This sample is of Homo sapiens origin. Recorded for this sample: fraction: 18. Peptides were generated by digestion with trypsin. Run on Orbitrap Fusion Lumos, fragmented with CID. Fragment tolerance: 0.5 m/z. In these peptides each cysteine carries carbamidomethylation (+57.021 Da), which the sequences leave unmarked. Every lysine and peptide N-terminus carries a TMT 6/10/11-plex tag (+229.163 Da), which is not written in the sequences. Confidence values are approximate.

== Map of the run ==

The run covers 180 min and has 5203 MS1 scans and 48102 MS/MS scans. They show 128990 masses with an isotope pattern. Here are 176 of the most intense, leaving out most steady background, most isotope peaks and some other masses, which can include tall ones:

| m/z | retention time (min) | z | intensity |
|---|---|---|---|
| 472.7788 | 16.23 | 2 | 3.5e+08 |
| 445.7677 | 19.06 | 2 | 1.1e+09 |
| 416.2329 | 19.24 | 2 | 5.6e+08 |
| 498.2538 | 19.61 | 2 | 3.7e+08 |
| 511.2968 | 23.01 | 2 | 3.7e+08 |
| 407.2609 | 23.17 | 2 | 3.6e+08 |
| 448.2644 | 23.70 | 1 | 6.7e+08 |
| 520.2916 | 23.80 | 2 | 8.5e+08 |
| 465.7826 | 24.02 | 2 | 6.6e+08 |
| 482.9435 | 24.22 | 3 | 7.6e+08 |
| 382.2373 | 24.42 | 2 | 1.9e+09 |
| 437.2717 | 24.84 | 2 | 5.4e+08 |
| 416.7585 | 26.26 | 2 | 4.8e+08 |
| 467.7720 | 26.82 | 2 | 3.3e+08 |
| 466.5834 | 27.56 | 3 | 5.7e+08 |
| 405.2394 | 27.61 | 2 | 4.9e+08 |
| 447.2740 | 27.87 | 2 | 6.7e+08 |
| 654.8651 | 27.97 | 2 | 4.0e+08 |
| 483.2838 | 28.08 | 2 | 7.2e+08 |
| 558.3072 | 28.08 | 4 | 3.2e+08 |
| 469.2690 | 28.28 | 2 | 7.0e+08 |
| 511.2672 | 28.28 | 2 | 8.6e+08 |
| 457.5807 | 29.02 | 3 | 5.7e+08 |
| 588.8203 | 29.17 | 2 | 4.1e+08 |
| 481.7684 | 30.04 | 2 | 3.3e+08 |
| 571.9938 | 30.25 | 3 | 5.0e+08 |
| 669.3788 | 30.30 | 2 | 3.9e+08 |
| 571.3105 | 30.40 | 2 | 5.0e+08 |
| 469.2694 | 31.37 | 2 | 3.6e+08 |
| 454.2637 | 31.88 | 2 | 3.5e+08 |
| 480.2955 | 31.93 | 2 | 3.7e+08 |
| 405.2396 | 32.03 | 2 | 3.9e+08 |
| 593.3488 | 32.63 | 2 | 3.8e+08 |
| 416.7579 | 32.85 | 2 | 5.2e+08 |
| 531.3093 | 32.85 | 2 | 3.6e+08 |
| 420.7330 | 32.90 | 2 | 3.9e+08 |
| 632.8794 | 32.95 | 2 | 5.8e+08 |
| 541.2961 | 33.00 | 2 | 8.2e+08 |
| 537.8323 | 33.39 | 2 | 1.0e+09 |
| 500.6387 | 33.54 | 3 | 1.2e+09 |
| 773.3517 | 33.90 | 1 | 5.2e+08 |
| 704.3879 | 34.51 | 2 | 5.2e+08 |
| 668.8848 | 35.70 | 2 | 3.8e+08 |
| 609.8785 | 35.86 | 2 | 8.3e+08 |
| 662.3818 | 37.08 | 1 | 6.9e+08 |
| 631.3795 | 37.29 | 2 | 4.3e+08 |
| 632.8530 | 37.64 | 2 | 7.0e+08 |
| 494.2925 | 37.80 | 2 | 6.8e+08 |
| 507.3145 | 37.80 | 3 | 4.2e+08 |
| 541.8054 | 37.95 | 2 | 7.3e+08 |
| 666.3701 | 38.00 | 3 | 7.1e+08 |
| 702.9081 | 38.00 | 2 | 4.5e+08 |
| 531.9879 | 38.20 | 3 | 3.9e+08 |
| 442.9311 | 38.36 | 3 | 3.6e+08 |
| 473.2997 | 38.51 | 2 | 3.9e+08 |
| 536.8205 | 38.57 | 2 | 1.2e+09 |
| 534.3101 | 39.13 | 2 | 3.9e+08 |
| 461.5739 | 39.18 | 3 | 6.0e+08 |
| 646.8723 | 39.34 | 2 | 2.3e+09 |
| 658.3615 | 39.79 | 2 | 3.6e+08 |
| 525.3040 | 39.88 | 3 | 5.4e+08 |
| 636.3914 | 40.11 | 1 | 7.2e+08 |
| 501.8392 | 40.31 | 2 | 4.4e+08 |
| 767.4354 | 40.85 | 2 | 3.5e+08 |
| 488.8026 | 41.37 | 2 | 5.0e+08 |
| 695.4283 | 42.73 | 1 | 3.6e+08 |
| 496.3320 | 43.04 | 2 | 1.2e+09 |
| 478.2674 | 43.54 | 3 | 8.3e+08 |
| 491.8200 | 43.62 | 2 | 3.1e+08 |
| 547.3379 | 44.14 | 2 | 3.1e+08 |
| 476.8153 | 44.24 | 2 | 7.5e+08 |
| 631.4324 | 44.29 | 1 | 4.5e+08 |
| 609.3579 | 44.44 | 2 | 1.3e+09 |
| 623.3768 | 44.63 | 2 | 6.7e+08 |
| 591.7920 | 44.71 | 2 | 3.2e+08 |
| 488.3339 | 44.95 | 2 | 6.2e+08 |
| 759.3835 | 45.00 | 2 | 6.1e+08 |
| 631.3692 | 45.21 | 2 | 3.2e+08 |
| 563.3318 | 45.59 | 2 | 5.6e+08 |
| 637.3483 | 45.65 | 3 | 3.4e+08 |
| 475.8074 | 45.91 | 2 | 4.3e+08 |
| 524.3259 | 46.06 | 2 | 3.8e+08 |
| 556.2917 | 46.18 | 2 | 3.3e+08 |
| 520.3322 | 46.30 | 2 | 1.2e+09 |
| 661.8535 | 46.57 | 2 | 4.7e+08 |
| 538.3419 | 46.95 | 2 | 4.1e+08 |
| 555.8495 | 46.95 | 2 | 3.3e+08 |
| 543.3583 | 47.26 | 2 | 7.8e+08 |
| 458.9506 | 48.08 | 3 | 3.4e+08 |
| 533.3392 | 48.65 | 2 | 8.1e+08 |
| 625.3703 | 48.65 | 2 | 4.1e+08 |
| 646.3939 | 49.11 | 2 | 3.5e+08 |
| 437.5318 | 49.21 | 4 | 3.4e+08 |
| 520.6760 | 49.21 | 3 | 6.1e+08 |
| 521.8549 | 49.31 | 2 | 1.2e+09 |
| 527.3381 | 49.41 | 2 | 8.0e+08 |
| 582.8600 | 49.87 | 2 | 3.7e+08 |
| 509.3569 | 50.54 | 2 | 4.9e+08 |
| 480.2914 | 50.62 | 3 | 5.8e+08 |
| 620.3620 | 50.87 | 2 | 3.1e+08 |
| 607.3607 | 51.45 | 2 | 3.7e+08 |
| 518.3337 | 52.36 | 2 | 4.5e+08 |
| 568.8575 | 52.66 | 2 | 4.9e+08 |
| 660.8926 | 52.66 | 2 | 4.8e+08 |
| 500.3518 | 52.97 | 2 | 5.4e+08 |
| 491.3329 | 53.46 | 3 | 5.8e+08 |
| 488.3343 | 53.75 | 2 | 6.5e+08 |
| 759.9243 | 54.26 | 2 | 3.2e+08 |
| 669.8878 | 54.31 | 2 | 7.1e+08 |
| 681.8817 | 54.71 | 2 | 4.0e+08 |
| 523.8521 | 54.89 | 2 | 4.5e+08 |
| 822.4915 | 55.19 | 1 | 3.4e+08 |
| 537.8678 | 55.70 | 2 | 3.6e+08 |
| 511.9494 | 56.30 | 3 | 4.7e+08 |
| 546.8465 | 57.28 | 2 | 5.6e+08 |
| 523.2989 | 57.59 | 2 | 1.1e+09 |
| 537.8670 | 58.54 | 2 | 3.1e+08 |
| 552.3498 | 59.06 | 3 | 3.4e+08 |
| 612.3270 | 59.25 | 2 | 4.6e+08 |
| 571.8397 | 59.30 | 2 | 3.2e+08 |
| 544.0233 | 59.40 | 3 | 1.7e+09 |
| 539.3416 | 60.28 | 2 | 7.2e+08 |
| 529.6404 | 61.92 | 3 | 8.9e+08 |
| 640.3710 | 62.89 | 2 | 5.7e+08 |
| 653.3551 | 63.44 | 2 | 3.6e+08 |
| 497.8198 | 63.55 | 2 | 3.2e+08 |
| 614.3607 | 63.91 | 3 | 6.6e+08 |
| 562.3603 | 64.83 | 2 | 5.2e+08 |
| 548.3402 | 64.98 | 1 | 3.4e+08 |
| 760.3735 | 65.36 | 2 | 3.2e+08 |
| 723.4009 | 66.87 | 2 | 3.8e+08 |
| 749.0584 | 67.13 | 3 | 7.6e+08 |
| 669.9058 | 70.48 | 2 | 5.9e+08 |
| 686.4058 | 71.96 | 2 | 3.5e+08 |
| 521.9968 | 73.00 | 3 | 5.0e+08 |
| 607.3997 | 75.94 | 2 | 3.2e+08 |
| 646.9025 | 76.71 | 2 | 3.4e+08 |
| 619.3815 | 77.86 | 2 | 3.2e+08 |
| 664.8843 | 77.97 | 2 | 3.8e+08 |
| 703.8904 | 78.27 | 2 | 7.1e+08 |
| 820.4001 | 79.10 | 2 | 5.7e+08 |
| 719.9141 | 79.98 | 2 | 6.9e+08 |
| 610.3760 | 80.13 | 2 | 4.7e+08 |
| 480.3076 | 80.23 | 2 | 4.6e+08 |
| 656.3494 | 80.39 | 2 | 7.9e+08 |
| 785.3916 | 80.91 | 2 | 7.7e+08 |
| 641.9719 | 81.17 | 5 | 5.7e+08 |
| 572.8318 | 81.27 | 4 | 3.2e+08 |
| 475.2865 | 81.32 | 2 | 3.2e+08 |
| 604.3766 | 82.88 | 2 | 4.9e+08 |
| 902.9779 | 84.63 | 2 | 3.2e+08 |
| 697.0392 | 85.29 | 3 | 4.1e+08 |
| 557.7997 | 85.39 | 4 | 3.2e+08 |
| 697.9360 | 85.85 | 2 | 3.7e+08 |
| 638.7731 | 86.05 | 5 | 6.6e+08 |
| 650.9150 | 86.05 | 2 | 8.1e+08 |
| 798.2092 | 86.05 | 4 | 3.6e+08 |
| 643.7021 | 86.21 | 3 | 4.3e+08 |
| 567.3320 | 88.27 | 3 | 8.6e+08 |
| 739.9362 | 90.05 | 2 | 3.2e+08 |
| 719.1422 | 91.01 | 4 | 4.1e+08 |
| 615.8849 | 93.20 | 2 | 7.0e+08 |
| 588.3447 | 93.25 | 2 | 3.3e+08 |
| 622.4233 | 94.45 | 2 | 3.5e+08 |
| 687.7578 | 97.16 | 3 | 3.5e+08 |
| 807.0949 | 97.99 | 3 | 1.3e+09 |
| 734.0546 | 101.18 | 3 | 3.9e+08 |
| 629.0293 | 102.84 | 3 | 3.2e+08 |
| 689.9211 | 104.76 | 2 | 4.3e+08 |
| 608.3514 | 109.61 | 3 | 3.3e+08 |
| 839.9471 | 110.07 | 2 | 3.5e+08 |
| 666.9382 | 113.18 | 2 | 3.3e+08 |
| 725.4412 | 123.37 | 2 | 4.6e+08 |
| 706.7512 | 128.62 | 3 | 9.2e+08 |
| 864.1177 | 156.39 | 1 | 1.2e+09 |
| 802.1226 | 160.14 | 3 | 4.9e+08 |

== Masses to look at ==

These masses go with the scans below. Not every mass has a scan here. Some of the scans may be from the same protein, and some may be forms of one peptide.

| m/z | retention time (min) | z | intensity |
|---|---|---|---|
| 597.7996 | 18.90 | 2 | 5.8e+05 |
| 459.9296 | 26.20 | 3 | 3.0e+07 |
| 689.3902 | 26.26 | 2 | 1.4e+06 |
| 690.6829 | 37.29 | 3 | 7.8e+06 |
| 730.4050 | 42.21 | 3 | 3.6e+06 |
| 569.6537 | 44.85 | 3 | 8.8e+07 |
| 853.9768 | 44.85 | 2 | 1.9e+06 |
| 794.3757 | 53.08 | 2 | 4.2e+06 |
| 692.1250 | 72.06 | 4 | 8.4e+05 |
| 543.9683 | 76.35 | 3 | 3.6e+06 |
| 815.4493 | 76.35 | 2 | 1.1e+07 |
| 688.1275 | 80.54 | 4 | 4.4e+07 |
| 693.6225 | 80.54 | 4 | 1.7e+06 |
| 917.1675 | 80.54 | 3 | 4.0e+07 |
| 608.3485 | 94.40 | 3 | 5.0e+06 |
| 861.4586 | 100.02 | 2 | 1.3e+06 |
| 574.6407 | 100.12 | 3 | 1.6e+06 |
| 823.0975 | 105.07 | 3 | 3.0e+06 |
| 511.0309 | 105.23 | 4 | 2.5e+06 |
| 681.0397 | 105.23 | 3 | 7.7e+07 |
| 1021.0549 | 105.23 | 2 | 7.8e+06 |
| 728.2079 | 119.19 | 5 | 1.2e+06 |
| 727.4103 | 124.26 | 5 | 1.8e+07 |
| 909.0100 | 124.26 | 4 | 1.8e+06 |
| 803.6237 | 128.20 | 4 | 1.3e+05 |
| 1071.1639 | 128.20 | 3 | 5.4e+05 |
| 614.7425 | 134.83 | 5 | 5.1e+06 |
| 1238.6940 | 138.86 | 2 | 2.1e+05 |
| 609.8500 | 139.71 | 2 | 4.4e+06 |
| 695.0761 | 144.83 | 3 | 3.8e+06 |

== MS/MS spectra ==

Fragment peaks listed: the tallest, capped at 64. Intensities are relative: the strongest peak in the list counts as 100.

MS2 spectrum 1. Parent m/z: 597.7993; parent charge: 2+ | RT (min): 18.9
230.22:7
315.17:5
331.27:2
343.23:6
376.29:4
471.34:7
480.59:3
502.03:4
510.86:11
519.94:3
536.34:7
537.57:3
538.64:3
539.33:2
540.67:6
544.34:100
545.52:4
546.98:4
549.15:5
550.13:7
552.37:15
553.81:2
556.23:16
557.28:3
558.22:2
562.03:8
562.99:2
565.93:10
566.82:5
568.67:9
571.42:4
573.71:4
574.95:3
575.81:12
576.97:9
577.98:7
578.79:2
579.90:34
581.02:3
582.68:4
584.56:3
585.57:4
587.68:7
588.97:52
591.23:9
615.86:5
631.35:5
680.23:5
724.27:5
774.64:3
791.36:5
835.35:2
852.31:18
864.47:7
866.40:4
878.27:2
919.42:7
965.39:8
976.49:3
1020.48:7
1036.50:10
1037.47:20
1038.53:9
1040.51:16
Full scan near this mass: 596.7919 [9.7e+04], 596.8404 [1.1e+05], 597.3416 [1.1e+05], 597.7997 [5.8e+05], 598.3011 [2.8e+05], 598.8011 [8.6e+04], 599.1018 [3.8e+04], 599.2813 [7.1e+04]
Best candidate: IQCCQTR
Chance of being right: 99%
Interpreted peaks: 724.27 y5 | 852.31 y6 +Q | 343.23 b1 +I | 471.34 b2 +Q | 631.35 b3 +C | 791.36 b4 +C | 919.42 b5 +Q | 1020.48 b6 +T | 835.35 y6-NH3 | 315.17 a1 | 588.97 precursor-H2O++

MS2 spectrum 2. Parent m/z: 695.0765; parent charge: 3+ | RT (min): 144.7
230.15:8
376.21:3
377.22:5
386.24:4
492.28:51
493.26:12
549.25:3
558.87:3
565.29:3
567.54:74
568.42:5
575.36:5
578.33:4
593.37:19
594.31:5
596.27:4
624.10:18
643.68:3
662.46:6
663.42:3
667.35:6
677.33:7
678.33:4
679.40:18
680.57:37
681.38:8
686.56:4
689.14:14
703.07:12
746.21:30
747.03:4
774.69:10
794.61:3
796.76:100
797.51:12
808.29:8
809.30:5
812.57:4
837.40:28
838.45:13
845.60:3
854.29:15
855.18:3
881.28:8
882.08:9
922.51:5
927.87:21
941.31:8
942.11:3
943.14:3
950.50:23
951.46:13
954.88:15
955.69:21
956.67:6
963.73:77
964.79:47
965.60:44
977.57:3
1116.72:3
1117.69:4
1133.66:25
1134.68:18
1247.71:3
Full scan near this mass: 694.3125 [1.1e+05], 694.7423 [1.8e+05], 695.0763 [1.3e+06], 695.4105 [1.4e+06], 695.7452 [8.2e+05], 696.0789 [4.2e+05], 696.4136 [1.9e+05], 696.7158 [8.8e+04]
Best candidate: FDTPFLPKPLFFR
Chance of being right: 99%
Interpreted peaks: 679.40 y5 | 1133.66 y7 +PK | 567.54 y7++ | 624.10 y8++ +L | 746.21 y10++ +PF | 796.76 y11++ +T | 854.29 y12++ +D | 377.22 b1 +F | 492.28 b2 +D | 593.37 b3 +T | 837.40 b5 +PF | 950.50 b6 +L | 703.07 b8++ +PK | 808.29 b10++ +PL | 881.28 b11++ +F | 954.88 b12++ +F | 1116.72 y7-NH3 | 575.36 b3-H2O | 493.26 b2 isotope | 594.31 b3 isotope | 838.45 b5 isotope | 951.46 b6 isotope | 1134.68 y7 isotope

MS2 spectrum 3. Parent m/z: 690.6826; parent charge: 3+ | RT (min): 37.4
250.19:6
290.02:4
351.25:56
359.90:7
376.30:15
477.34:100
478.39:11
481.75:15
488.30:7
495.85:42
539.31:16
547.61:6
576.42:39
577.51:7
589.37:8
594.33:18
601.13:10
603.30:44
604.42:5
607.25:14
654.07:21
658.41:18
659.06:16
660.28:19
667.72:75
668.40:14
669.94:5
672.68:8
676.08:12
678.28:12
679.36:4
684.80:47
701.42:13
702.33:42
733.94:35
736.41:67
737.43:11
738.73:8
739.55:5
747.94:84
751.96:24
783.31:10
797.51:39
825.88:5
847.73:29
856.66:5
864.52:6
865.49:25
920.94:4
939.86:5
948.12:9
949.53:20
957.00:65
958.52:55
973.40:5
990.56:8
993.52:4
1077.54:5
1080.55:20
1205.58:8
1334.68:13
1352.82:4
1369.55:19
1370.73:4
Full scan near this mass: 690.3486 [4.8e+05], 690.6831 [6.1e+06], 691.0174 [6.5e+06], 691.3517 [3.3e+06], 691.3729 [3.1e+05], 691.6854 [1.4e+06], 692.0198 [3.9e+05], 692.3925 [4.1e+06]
Best candidate: LRSDCESQECVTK
Chance of being right: 99%
Interpreted peaks: 376.30 y1 +K | 477.34 y2 +T | 576.42 y3 +V | 736.41 y4 +C | 865.49 y5 +E | 993.52 y6 +Q | 1080.55 y7 +S | 1369.55 y9 +CE | 864.52 y12++ +RSD | 250.19 b2++ +LR | 701.42 b4 +SD | 351.25 b4++ | 990.56 b6 +CE | 495.85 b6++ | 1077.54 b7 +S | 539.31 b7++ | 1205.58 b8 +Q | 603.30 b8++ | 1334.68 b9 +E | 667.72 b9++ | 747.94 b10++ +C | 797.51 b11++ +V | 847.73 b12++ +T | 488.30 y6-H2O++ | 733.94 y10-H2O++ | 973.40 b6-NH3 | 594.33 b8-H2O++ | 659.06 b9-H2O++ | 738.73 b10-H2O++ | 684.80 precursor-H2O+++ | 478.39 y2 isotope | 577.51 y3 isotope | 737.43 y4 isotope | 1370.73 y9 isotope

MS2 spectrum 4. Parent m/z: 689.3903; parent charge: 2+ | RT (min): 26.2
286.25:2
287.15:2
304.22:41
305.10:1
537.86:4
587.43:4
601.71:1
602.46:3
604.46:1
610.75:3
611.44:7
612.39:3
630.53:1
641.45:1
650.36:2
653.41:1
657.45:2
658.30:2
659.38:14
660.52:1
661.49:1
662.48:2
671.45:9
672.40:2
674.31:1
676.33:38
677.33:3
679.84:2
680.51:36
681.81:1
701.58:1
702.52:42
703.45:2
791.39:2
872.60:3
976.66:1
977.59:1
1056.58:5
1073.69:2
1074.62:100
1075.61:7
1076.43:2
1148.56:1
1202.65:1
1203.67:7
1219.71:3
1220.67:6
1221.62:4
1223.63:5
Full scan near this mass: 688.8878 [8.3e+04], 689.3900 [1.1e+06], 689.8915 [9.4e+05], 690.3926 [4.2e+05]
Best candidate: KDGLSDER
Chance of being right: 99%
Interpreted peaks: 304.22 y2 +ER | 676.33 y6 | 791.39 y7 +D | 587.43 b1 +K | 702.52 b2 +D | 872.60 b4 +GL | 1074.62 b6 +SD | 537.86 b6++ | 1203.67 b7 +E | 286.25 y2-H2O | 659.38 y6-NH3 | 1056.58 b6-H2O | 680.51 precursor-H2O++ | 660.52 y6-NH3 isotope | 677.33 y6 isotope | 703.45 b2 isotope | 1075.61 b6 isotope

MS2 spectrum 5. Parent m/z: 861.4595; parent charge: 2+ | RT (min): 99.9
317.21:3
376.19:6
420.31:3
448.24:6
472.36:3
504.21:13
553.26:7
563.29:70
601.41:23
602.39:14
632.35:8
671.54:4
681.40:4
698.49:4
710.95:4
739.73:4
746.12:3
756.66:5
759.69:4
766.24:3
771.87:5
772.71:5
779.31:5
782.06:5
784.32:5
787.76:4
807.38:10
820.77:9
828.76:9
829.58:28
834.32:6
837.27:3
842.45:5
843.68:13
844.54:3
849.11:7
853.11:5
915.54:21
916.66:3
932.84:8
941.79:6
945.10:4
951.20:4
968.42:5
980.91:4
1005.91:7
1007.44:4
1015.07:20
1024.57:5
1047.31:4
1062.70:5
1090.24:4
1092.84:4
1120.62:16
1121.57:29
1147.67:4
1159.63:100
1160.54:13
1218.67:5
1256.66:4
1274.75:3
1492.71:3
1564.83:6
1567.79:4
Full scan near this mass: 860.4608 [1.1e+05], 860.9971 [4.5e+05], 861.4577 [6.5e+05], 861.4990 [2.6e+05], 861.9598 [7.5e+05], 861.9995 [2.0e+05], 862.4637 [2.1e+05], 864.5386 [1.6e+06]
Best candidate: SMDPFPWQQK
Chance of being right: 99%
Interpreted peaks: 376.19 y1 +K | 504.21 y2 +Q | 915.54 y5 +PWQ | 1159.63 y7 +PF | 1274.75 y8 +D | 317.21 b1 +S | 448.24 b2 +M | 563.29 b3 +D | 807.38 b5 +PF | 1218.67 b8 +PWQ | 1256.66 y8-H2O | 420.31 a2 | 916.66 y5 isotope | 1160.54 y7 isotope

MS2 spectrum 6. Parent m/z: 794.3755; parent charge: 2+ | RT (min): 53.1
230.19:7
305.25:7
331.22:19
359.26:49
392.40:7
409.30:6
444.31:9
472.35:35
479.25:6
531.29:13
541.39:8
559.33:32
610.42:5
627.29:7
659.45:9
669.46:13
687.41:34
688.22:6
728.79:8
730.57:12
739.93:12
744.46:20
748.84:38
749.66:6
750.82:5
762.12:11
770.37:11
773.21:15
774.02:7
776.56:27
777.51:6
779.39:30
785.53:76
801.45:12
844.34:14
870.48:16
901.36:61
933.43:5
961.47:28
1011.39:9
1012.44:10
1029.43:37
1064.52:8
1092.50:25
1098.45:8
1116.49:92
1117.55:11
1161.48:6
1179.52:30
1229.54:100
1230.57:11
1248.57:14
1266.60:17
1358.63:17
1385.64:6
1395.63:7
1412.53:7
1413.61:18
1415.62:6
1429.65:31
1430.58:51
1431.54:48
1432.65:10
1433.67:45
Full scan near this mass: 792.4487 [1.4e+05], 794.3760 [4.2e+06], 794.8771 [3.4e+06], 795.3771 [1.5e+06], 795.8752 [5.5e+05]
Best candidate: ELSQGGCMSSFR
Chance of being right: 99%
Interpreted peaks: 409.30 y3 +SFR | 627.29 y5 +MS | 844.34 y7 +GC | 901.36 y8 +G | 1029.43 y9 +Q | 1116.49 y10 +S | 1229.54 y11 +L | 359.26 b1 +E | 472.35 b2 +L | 559.33 b3 +S | 687.41 b4 +Q | 744.46 b5 +G | 801.45 b6 +G | 961.47 b7 +C | 1092.50 b8 +M | 1179.52 b9 +S | 1266.60 b10 +S | 1413.61 b11 +F | 305.25 y2-NH3 | 479.25 y4-NH3 | 770.37 y6-NH3 | 1011.39 y9-H2O | 1012.44 y9-NH3 | 1098.45 y10-H2O | 541.39 b3-H2O | 669.46 b4-H2O | 1161.48 b9-H2O | 1248.57 b10-H2O | 1395.63 b11-H2O | 331.22 a1 | 444.31 a2 | 531.29 a3 | 659.45 a4 | 933.43 a7 | 1064.52 a8 | 1385.64 a11 | 785.53 precursor-H2O++ | 688.22 b4 isotope | 1117.55 y10 isotope | 1230.57 y11 isotope

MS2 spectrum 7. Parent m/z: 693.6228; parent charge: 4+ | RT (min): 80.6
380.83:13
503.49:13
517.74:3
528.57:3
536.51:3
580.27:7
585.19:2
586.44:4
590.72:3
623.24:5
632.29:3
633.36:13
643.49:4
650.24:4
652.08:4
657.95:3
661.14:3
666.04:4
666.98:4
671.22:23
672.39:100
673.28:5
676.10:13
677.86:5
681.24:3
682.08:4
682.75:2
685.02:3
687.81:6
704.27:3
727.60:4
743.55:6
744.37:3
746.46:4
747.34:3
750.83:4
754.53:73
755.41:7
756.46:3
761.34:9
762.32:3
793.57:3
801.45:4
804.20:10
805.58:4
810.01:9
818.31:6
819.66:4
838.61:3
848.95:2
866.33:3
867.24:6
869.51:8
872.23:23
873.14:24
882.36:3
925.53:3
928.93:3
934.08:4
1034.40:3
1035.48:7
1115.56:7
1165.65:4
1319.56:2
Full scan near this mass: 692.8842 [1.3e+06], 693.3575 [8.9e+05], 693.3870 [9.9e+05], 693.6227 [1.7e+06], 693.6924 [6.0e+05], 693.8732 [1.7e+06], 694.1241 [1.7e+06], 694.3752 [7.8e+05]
Best candidate: DTSVEGSEMVPGKVELQEK + a sodium ion in place of a proton (+21.982 Da) (site open)
Chance of being right: 90%
Interpreted peaks: 633.36 y3 +QEK | 746.46 y4 +L | 754.53 y9++ | 503.49 y9+++ | 804.20 y10++ +V | 869.51 y11++ +M | 934.08 y12++ +E | 671.22 y14+++ +GS | 810.01 y18+++ | 632.29 b4 | 761.34 b5 +E | 818.31 b6 +G | 1034.40 b8 +SE | 1165.65 b9 +M | 672.39 b11-H2O++ | 762.32 b5 isotope

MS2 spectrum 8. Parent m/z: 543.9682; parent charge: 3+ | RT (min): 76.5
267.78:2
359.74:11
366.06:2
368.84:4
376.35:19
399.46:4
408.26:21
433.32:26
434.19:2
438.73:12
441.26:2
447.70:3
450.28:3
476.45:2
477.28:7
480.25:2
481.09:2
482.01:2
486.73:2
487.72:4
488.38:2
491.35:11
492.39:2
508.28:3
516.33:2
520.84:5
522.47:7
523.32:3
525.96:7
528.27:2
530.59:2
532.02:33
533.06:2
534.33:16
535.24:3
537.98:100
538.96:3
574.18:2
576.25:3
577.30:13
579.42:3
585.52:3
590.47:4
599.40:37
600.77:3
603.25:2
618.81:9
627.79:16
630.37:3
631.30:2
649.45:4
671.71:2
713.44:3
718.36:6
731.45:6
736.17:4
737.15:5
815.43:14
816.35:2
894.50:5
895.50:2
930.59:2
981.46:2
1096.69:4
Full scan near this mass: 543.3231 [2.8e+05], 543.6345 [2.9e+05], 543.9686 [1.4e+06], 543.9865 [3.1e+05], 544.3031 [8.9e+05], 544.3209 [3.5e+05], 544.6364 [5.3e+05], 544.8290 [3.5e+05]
Best candidate: LGVMTYSDTGK
Chance of being right: 99%
Interpreted peaks: 376.35 y1 +K | 433.32 y2 +G | 534.33 y3 +T | 649.45 y4 +D | 368.84 y5++ +S | 450.28 y6++ +Y | 630.37 b4 | 731.45 b5 +T | 894.50 b6 +Y | 981.46 b7 +S | 491.35 b7++ | 1096.69 b8 +D | 599.40 b9++ +T | 627.79 b10++ +G | 516.33 y3-H2O | 359.74 y5-H2O++ | 713.44 b5-H2O | 438.73 b6-H2O++ | 618.81 b10-H2O++ | 537.98 precursor-H2O+++ | 434.19 y2 isotope | 535.24 y3 isotope | 895.50 b6 isotope

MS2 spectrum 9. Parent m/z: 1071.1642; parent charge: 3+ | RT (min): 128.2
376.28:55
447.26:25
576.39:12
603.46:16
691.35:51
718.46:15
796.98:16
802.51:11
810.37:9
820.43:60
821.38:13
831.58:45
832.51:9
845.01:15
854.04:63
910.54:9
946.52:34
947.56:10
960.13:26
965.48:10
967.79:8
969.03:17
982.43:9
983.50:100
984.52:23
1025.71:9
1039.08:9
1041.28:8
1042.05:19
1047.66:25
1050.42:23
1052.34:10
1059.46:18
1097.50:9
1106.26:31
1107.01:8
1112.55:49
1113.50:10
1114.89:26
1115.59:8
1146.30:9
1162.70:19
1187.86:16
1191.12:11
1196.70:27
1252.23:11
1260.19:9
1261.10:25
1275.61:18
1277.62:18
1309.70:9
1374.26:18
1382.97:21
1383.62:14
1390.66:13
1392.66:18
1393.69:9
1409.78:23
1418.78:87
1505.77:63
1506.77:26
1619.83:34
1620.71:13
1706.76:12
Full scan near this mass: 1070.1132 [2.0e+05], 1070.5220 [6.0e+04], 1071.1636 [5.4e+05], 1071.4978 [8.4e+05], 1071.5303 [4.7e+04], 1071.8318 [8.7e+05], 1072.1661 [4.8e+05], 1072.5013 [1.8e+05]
Best candidate: IFLDLDTDDDLNSDDYEYEDEAK
Chance of being right: 99%
Interpreted peaks: 376.28 y1 +K | 447.26 y2 +A | 576.39 y3 +E | 691.35 y4 +D | 820.43 y5 +E | 983.50 y6 +Y | 1112.55 y7 +E | 1275.61 y8 +Y | 1390.66 y9 +D | 796.98 y11++ +SD | 910.54 y13++ +LN | 967.79 y14++ +D | 1025.71 y15++ +D | 1191.12 y18++ +DTD | 603.46 b3 +IFL | 718.46 b4 +D | 831.58 b5 +L | 946.52 b6 +D | 1047.66 b7 +T | 1162.70 b8 +D | 1277.62 b9 +D | 1392.66 b10 +D | 1619.83 b12 +LN | 810.37 b12++ | 969.03 b15++ +SDD | 1050.42 b16++ +Y | 1114.89 b17++ +E | 1196.70 b18++ +Y | 1261.10 b19++ +E | 1382.97 b21++ +DE | 1418.78 b22++ +A | 965.48 y6-H2O | 960.13 b15-H2O++ | 1106.26 b17-H2O++ | 1252.23 b19-H2O++ | 1309.70 b20-H2O++ | 1374.26 b21-H2O++ | 1409.78 b22-H2O++ | 845.01 b13-H2O++ or y12-H2O++ | 854.04 y12++ or b13++ | 1505.77 b11 or y10 | 1706.76 y12 or b13 | 821.38 y5 isotope | 832.51 b5 isotope | 947.56 b6 isotope | 984.52 y6 isotope | 1113.50 y7 isotope | 1393.69 b10 isotope | 1620.71 b12 isotope

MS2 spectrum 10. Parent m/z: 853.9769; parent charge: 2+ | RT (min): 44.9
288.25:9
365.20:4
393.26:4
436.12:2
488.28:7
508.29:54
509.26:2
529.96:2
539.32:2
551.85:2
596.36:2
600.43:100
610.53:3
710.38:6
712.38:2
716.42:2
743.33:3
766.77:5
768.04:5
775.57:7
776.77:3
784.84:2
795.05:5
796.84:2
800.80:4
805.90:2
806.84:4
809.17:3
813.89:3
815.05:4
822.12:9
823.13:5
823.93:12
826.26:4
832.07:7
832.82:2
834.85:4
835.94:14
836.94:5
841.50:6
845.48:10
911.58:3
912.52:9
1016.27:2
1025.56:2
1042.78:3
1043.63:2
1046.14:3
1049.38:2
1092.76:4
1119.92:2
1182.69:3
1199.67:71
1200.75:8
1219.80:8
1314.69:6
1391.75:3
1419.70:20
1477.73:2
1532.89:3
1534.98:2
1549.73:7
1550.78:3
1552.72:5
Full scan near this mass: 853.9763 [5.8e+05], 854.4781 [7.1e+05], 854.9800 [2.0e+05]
Best candidate: YDPQKEAELR
Chance of being right: 99%
Interpreted peaks: 288.25 y2 +LR | 488.28 y4 +AE | 551.85 y7++ +QKE | 1199.67 y8 +P | 600.43 y8++ | 1314.69 y9 +D | 393.26 b1 +Y | 508.29 b2 +D | 1219.80 b6 | 1419.70 b8 +AE | 1532.89 b9 +L | 1182.69 y8-NH3 | 716.42 b4-NH3 | 365.20 a1 | 1391.75 a8 | 509.26 b2 isotope | 1200.75 y8 isotope

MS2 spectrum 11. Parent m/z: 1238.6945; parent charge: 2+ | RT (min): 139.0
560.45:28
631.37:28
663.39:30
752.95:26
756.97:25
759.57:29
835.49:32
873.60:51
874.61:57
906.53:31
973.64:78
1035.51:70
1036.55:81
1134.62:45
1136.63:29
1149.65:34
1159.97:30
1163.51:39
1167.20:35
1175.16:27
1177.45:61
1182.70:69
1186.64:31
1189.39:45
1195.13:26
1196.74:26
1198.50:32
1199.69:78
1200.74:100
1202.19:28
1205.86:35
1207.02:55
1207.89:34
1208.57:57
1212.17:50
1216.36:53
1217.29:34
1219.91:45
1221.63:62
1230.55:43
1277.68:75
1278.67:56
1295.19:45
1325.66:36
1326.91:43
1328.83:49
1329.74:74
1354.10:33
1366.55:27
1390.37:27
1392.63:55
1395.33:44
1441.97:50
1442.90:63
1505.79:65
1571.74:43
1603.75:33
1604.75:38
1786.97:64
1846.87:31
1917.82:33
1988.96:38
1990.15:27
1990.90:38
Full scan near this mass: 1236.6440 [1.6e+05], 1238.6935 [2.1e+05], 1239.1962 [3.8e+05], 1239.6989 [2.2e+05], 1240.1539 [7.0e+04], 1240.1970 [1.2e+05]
Best candidate: GTVGFSGAELENLVNQAALK
Chance of being right: 99%
Interpreted peaks: 560.45 y3 +ALK | 631.37 y4 +A | 759.57 y5 +Q | 873.60 y6 +N | 1199.69 y9 +NLV | 1328.83 y10 +E | 1441.97 y11 +L | 1990.15 y17 | 835.49 b7 | 906.53 b8 +A | 1035.51 b9 +E | 1277.68 b11 +LE | 1603.75 b14 +NLV | 663.39 a5 | 1278.67 b11 isotope | 1604.75 b14 isotope

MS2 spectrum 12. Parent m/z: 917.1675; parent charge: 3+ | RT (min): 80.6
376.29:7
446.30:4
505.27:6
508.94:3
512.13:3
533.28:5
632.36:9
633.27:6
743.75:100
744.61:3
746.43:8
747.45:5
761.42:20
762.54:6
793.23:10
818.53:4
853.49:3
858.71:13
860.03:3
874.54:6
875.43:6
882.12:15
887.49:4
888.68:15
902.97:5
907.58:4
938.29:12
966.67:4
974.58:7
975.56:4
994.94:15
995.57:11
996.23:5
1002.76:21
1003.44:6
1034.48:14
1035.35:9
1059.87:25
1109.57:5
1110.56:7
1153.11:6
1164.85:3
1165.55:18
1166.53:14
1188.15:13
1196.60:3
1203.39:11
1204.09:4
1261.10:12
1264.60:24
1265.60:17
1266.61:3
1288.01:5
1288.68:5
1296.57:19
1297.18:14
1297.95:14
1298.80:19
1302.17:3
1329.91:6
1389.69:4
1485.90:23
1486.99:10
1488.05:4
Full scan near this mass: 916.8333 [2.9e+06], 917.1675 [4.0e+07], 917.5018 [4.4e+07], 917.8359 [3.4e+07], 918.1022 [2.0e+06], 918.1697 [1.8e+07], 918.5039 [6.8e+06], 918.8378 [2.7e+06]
Relative to scan 7, this peptide measures about 21.98 Da lighter. Recurring here: scan 7's b4, b5, b6, b8, b9 and y4. Moved by the same mass, divided by the ion's charge: that scan's y9++ to 743.75, y10++ to 793.23, y11++ to 858.71.
Best candidate: DTSVEGSEMVPGKVELQEK
Chance of being right: 99%
Interpreted peaks: 376.29 y1 +K | 746.43 y4 +LQE | 875.43 y5 +E | 974.58 y6 +V | 1485.90 y9 +PGK | 743.75 y9++ | 793.23 y10++ +V | 858.71 y11++ +M | 966.67 y13++ +SE | 994.94 y14++ +G | 1059.87 y15++ +E | 1109.57 y16++ +V | 1153.11 y17++ +S | 1203.39 y18++ +T | 446.30 b2 +DT | 533.28 b3 +S | 632.36 b4 +V | 761.42 b5 +E | 818.53 b6 +G | 1034.48 b8 +SE | 1165.55 b9 +M | 1264.60 b10 +V | 888.68 b13++ +PGK | 938.29 b14++ +V | 1002.76 b15++ +E | 887.49 b7-H2O | 747.45 y4 isotope | 762.54 b5 isotope | 975.56 y6 isotope | 1035.35 b8 isotope | 1166.53 b9 isotope | 1265.60 b10 isotope | 1486.99 y9 isotope

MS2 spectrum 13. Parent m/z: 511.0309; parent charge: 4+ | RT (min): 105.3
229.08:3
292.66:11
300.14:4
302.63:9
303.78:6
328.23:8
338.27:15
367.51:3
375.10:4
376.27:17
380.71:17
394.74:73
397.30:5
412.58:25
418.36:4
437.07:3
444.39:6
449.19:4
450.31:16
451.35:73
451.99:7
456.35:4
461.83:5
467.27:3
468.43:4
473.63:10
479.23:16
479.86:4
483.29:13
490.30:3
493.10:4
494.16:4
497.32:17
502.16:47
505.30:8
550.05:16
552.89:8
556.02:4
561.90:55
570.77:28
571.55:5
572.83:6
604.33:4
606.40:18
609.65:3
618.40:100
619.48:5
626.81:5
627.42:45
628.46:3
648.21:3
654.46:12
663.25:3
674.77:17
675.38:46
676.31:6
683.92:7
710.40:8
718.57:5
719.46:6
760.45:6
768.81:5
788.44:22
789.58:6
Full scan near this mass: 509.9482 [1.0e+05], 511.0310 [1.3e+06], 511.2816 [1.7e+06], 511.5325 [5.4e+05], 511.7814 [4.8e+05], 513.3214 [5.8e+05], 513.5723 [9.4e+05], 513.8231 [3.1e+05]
Best candidate: TICAILENYQTEK
Chance of being right: 99%
Interpreted peaks: 376.27 y1 +K | 505.30 y2 +E | 606.40 y3 +T | 570.77 y7++ | 627.42 y8++ +L | 683.92 y9++ +I | 719.46 y10++ +A | 444.39 b2 +TI | 604.33 b3 +C | 675.38 b4 +A | 788.44 b5 +I | 394.74 b5++ | 451.35 b6++ +L | 654.46 b9++ +ENY | 497.32 y6-H2O++ | 561.90 y7-H2O++ | 676.31 b4 isotope | 789.58 b5 isotope

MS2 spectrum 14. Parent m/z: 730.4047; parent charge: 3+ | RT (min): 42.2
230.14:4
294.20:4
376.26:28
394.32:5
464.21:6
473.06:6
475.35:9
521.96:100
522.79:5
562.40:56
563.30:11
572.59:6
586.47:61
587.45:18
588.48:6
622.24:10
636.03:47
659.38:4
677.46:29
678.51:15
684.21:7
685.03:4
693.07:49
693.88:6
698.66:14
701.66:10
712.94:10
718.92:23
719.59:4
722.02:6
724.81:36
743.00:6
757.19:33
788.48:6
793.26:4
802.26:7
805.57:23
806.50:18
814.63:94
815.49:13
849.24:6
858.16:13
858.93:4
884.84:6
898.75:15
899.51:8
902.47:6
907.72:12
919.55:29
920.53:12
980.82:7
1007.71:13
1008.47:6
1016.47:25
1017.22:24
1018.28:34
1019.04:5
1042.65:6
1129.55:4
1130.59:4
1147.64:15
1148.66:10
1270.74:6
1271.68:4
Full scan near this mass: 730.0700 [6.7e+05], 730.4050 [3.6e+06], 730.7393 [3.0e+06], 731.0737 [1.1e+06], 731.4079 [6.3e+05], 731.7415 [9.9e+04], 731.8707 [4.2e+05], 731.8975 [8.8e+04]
Best candidate: KPNEDEVNQDSVK
Chance of being right: 99%
Interpreted peaks: 376.26 y1 +K | 475.35 y2 +V | 562.40 y3 +S | 677.46 y4 +D | 805.57 y5 +Q | 919.55 y6 +N | 1147.64 y8 +EV | 294.20 b1++ +K | 464.21 b4++ +PNE | 1042.65 b5 +D | 521.96 b5++ | 586.47 b6++ +E | 1270.74 b7 +V | 636.03 b7++ | 693.07 b8++ +N | 757.19 b9++ +Q | 814.63 b10++ +D | 858.16 b11++ +S | 907.72 b12++ +V | 659.38 y4-H2O | 788.48 y5-NH3 | 902.47 y6-NH3 | 1130.59 y8-NH3 | 898.75 b12-H2O++ | 724.81 precursor-H2O+++ | 563.30 y3 isotope | 678.51 y4 isotope | 920.53 y6 isotope | 1148.66 y8 isotope | 1271.68 b7 isotope

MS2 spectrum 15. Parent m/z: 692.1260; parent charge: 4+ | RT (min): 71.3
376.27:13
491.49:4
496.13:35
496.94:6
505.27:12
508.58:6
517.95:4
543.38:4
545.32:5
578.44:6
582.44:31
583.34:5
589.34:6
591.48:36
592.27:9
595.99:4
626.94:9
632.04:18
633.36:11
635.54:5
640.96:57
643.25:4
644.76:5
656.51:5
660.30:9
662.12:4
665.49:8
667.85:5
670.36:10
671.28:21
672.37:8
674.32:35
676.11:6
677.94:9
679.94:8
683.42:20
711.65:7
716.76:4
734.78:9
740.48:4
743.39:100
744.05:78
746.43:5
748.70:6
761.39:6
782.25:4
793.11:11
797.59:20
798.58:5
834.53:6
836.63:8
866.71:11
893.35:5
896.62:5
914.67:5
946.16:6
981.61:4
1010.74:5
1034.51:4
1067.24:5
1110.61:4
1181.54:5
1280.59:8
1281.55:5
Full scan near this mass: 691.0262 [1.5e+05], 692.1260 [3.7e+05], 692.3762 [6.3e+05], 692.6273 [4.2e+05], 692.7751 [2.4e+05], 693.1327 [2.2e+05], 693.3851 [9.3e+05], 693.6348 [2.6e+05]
Against scan 12, the neutral mass is about 15.99 Da heavier. Shared peaks include scan 12's b5, b8, y1, y4 and y10++. Shifted by that mass, divided by the ion's charge: scan 12's b9 to 1181.54, b10 to 1280.59, b13++ to 896.62, b14++ to 946.16, b15++ to 1010.74.
Best candidate: DTSVEGSEM(+15.99)VPGKVELQEK
Chance of being right: 99%
Interpreted peaks: 376.27 y1 +K | 505.27 y2 +E | 633.36 y3 +Q | 746.43 y4 +L | 496.13 y9+++ | 793.11 y10++ +V | 866.71 y11++ +M(+15.99) | 761.39 b5 | 1034.51 b8 +GSE | 1181.54 b9 +M(+15.99) | 591.48 b9++ | 1280.59 b10 +V | 640.96 b10++ | 896.62 b13++ +PGK | 946.16 b14++ +V | 1010.74 b15++ +E | 1067.24 b16++ +L | 582.44 b9-H2O++ | 632.04 b10-H2O++ | 743.39 y9++ or b5-H2O | 1281.55 b10 isotope

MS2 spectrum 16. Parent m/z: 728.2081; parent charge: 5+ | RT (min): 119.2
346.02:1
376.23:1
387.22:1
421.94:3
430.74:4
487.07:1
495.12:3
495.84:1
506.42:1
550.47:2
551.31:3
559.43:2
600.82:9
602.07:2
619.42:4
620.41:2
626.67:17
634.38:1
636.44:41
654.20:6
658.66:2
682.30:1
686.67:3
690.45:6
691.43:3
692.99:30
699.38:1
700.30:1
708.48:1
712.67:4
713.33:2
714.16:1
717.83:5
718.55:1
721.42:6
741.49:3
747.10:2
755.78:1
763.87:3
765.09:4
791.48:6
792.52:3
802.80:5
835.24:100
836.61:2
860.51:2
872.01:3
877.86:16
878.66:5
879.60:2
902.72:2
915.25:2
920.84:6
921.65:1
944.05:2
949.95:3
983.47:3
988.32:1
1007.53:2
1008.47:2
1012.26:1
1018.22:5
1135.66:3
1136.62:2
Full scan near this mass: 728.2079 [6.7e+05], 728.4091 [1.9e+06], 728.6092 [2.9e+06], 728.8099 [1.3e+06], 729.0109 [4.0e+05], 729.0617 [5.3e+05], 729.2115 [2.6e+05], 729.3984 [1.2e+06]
Best candidate: YLIATSEQPIAALHRDEW(+3.99)LRPEDLPIK
Chance of being right: 60%
Interpreted peaks: 835.24 y19+++ | 877.86 y20+++ +Q | 619.42 b3 +YLI | 690.45 b4 +A | 791.48 b5 +T | 1007.53 b7 +SE | 1135.66 b8 +Q | 620.41 b3 isotope | 691.43 b4 isotope | 792.52 b5 isotope

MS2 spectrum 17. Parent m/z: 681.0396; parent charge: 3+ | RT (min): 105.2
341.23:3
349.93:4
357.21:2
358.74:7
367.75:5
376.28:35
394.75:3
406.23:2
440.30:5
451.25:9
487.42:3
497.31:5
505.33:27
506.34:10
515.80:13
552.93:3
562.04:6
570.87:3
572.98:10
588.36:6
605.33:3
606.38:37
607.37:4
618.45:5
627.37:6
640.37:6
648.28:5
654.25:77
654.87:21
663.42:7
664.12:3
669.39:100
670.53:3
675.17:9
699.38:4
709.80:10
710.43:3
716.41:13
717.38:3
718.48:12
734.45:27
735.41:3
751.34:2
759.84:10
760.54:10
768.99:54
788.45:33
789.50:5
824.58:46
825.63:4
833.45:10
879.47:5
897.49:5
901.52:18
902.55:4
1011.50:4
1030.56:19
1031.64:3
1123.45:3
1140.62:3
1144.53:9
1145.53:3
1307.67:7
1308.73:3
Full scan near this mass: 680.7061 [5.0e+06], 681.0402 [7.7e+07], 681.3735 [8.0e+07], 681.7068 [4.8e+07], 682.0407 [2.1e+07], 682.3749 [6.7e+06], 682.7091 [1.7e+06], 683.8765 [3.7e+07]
The same neutral mass as scan 13, at another charge and at about the same time. Shared peaks include that scan's b5, b6++, b9++, y1, y2, y3, y7++ and y8++.
Best candidate: TICAILENYQTEK
Chance of being right: 99%
Interpreted peaks: 376.28 y1 +K | 505.33 y2 +E | 606.38 y3 +T | 734.45 y4 +Q | 367.75 y4++ | 897.49 y5 +Y | 1011.50 y6 +N | 1140.62 y7 +E | 570.87 y7++ | 627.37 y8++ +L | 788.45 b5 | 901.52 b6 +L | 451.25 b6++ | 1030.56 b7 +E | 515.80 b7++ | 1144.53 b8 +N | 572.98 b8++ | 1307.67 b9 +Y | 654.25 b9++ | 718.48 b10++ +Q | 768.99 b11++ +T | 833.45 b12++ +E | 588.36 y3-H2O | 716.41 y4-H2O | 879.47 y5-H2O | 497.31 y6-H2O++ | 759.84 b11-H2O++ | 824.58 b12-H2O++ | 607.37 y3 isotope | 735.41 y4 isotope | 789.50 b5 isotope | 902.55 b6 isotope | 1031.64 b7 isotope | 1145.53 b8 isotope | 1308.73 b9 isotope

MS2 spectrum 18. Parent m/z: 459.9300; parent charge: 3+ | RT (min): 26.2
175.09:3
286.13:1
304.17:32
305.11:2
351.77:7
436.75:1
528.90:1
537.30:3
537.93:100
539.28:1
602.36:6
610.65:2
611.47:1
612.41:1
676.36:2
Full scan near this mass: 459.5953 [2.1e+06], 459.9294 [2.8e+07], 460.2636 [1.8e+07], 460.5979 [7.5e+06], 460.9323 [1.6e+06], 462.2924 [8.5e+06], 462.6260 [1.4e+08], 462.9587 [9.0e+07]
Same neutral mass as scan 4, at another charge and at about the same time. Shared peaks include that scan's b6++, y2 and y6.
Best candidate: KDGLSDER
Chance of being right: 95%
Interpreted peaks: 175.09 y1 +R | 304.17 y2 +E | 676.36 y6 | 351.77 b2++ +KD | 537.93 b6++

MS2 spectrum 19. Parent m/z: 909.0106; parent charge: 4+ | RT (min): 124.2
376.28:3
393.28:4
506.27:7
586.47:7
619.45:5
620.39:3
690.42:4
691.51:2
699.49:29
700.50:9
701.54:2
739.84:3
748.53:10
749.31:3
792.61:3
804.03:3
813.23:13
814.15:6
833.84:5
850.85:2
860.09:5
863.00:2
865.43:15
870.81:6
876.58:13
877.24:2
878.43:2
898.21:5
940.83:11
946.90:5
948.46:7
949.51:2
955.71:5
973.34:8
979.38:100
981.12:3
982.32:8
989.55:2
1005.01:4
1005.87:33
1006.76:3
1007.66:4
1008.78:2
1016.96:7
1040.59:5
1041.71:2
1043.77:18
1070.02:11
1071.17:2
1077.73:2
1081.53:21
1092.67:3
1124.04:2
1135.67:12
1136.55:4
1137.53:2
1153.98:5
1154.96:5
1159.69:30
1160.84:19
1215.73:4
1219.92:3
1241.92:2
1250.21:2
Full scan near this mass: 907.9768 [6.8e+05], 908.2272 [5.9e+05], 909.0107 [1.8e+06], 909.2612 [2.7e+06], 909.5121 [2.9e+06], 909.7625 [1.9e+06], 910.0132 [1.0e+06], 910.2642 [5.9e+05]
Best candidate: YLIATSEQPIAALHRDEWLRPEDLPIK
Chance of being right: 99%
Interpreted peaks: 376.28 y1 +K | 586.47 y3 +PI | 699.49 y4 +L | 1040.59 y7 +PED | 748.53 y10++ +WLR | 876.58 y20+++ | 982.32 y23+++ +TSE | 1005.87 y24+++ +A | 393.28 b1 +Y | 506.27 b2 +L | 619.45 b3 +I | 690.42 b4 +A | 878.43 b6 +TS | 1007.66 b7 +E | 1135.67 b8 +Q | 1005.01 b16++ | 1070.02 b17++ +E | 865.43 b20+++ +WLR | 940.83 b22+++ +PE | 989.55 b7-H2O | 1215.73 b9-NH3 | 813.23 y11++ or b19+++ | 620.39 b3 isotope | 691.51 b4 isotope | 700.50 y4 isotope | 1008.78 b7 isotope | 1041.71 y7 isotope | 1136.55 b8 isotope

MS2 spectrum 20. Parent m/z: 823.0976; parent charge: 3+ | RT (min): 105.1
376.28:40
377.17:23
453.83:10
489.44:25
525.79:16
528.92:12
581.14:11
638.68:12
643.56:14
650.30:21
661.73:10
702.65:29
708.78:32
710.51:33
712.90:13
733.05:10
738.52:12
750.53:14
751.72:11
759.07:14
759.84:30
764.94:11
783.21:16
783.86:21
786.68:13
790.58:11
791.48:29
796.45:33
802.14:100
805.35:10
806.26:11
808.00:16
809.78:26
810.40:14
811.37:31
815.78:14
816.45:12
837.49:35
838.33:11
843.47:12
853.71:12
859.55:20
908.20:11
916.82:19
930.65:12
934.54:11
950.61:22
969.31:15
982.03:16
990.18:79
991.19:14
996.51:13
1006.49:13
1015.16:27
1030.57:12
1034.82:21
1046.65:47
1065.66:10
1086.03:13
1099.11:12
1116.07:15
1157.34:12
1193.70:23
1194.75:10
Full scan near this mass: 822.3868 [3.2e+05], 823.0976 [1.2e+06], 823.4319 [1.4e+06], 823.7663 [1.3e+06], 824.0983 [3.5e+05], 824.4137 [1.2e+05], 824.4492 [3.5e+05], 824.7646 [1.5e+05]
Best candidate: SM(+15.99)QNW(+3.99)HQLENLSNFIK
Chance of being right: 65%
Interpreted peaks: 376.28 y1 +K | 489.44 y2 +I | 750.53 y4 +NF | 837.49 y5 +S | 950.61 y6 +L | 1193.70 y8 +EN | 786.68 y11++ +HQL | 702.65 b9++ | 759.84 b10++ +N | 859.55 b12++ +LS | 990.18 b14++ +NF | 1046.65 b15++ +I | 838.33 y5 isotope | 1194.75 y8 isotope

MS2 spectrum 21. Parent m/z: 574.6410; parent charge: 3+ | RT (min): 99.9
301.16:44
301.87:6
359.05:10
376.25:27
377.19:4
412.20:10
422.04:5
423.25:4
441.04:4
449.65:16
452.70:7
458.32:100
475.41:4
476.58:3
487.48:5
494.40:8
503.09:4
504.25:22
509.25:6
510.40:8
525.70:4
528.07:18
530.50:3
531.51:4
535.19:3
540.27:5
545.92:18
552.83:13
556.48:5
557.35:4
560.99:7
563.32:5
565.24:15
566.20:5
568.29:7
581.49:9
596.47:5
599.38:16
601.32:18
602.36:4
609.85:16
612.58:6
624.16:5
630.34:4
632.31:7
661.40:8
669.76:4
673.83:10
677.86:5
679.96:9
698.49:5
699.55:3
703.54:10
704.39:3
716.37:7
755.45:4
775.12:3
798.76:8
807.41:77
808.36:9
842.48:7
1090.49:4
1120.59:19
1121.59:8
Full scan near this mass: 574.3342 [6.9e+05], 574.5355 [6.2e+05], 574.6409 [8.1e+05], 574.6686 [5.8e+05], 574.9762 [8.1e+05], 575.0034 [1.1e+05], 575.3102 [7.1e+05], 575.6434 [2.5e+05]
Same neutral mass as scan 5, in a different charge state and at about the same time. Shared peaks include that scan's b3, b5, y1 and y2.
Best candidate: SMDPFPWQQK
Chance of being right: 99%
Interpreted peaks: 376.25 y1 +K | 504.25 y2 +Q | 458.32 y5++ +PWQ | 703.54 y9++ | 563.32 b3 +SMD | 807.41 b5 +PF | 452.70 b6++ +P | 1090.49 b7 +W | 545.92 b7++ | 609.85 b8++ +Q | 673.83 b9++ +Q | 535.19 a3 | 377.19 y1 isotope | 808.36 b5 isotope

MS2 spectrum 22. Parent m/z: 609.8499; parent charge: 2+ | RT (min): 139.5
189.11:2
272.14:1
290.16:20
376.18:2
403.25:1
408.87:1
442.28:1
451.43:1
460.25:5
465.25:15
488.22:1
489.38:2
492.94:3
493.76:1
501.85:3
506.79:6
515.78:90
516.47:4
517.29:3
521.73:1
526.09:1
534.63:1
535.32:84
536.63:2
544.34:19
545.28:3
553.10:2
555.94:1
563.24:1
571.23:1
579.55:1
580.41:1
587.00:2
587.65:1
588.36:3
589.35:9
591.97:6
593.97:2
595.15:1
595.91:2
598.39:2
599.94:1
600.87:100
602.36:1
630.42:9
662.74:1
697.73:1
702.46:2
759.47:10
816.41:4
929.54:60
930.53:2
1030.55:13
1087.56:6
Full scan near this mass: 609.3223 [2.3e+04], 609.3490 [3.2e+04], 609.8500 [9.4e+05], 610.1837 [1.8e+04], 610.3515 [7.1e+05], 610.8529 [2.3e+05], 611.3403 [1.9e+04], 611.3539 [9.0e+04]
Best candidate: TWIEGLTGL
Chance of being right: 99%
Interpreted peaks: 290.16 y3 +TGL | 460.25 y5 +GL | 589.35 y6 +E | 517.29 b2 +TW | 630.42 b3 +I | 759.47 b4 +E | 816.41 b5 +G | 929.54 b6 +L | 1030.55 b7 +T | 1087.56 b8 +G | 600.87 precursor-H2O++ | 930.53 b6 isotope

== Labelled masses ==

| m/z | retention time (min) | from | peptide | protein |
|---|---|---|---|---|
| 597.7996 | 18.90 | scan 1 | IQCCQTR | USP13 |
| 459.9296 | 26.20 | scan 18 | KDGLSDER | RRP1B |
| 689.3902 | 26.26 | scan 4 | KDGLSDER | RRP1B |
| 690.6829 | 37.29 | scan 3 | LRSDCESQECVTK | LANCL2 |
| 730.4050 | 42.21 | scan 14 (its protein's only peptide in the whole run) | KPNEDEVNQDSVK | KIAA1143 (rests on one peptide) |
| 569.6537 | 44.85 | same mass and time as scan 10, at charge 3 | YDPQKEAELR | CNN2 |
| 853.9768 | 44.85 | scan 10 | YDPQKEAELR | CNN2 |
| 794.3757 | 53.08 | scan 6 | ELSQGGCMSSFR | TMEM209 |
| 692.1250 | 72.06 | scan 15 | DTSVEGSEM(+15.99)VPGKVELQEK | RCC1 |
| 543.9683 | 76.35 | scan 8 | LGVMTYSDTGK | YME1L1 |
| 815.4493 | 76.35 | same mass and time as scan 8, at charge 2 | LGVMTYSDTGK | YME1L1 |
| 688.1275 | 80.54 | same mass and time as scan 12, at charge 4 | DTSVEGSEMVPGKVELQEK | RCC1 |
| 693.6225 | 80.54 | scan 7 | DTSVEGSEMVPGKVELQEK plus a sodium ion in place of a proton (+21.982 Da), site not determined | RCC1 |
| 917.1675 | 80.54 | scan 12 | DTSVEGSEMVPGKVELQEK | RCC1 |
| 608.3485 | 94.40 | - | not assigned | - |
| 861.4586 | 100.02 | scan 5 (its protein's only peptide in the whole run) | SMDPFPWQQK | LIMK2 (rests on one peptide) |
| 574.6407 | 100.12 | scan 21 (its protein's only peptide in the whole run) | SMDPFPWQQK | LIMK2 (rests on one peptide) |
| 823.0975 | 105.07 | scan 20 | SM(+15.99)QNW(+3.99)HQLENLSNFIK (uncertain) | CNN2, if the peptide is right |
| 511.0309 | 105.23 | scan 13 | TICAILENYQTEK | SARS1 |
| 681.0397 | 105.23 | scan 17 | TICAILENYQTEK | SARS1 |
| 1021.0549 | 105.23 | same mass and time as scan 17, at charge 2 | TICAILENYQTEK | SARS1 |
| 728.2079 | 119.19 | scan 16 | YLIATSEQPIAALHRDEW(+3.99)LRPEDLPIK (uncertain) | SARS1, if the peptide is right |
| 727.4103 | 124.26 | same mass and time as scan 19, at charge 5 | YLIATSEQPIAALHRDEWLRPEDLPIK | SARS1 |
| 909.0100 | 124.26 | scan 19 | YLIATSEQPIAALHRDEWLRPEDLPIK | SARS1 |
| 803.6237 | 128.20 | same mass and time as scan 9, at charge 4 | IFLDLDTDDDLNSDDYEYEDEAK | USP13 |
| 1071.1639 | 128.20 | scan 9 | IFLDLDTDDDLNSDDYEYEDEAK | USP13 |
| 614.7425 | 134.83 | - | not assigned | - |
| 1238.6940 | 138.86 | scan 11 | GTVGFSGAELENLVNQAALK | YME1L1 |
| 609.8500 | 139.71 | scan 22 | TWIEGLTGL | CNN2 |
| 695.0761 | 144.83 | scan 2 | FDTPFLPKPLFFR | RRP1B |

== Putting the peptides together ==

- Scans 1 and 9: 2 peptides of Ubiquitin carboxyl-terminal hydrolase 13 (USP13, Q92995). These scans cover residues 116-138 and 481-487 of its 863 residues.
- Scans 2, 4 and 18: 2 peptides of Ribosomal RNA processing protein 1 homolog B (RRP1B, Q14684). These scans cover residues 274-281 and 645-657 of its 758 residues.
- Scans 8 and 11: 2 peptides of ATP-dependent zinc metalloprotease YME1L1 (YME1L1, Q96TA2). These scans cover residues 537-556 and 698-708 of its 773 residues.
- Scans 10 and 22: 2 peptides of Calponin-2 (CNN2, Q99439). These scans cover residues 26-44 of its 309 residues. Scan 20 may belong here too.
- Scans 13, 17 and 19: 2 peptides of Serine--tRNA ligase, cytoplasmic (SARS1, P49591). These scans cover residues 267-293 and 436-448 of its 514 residues. Scan 16 may belong here too.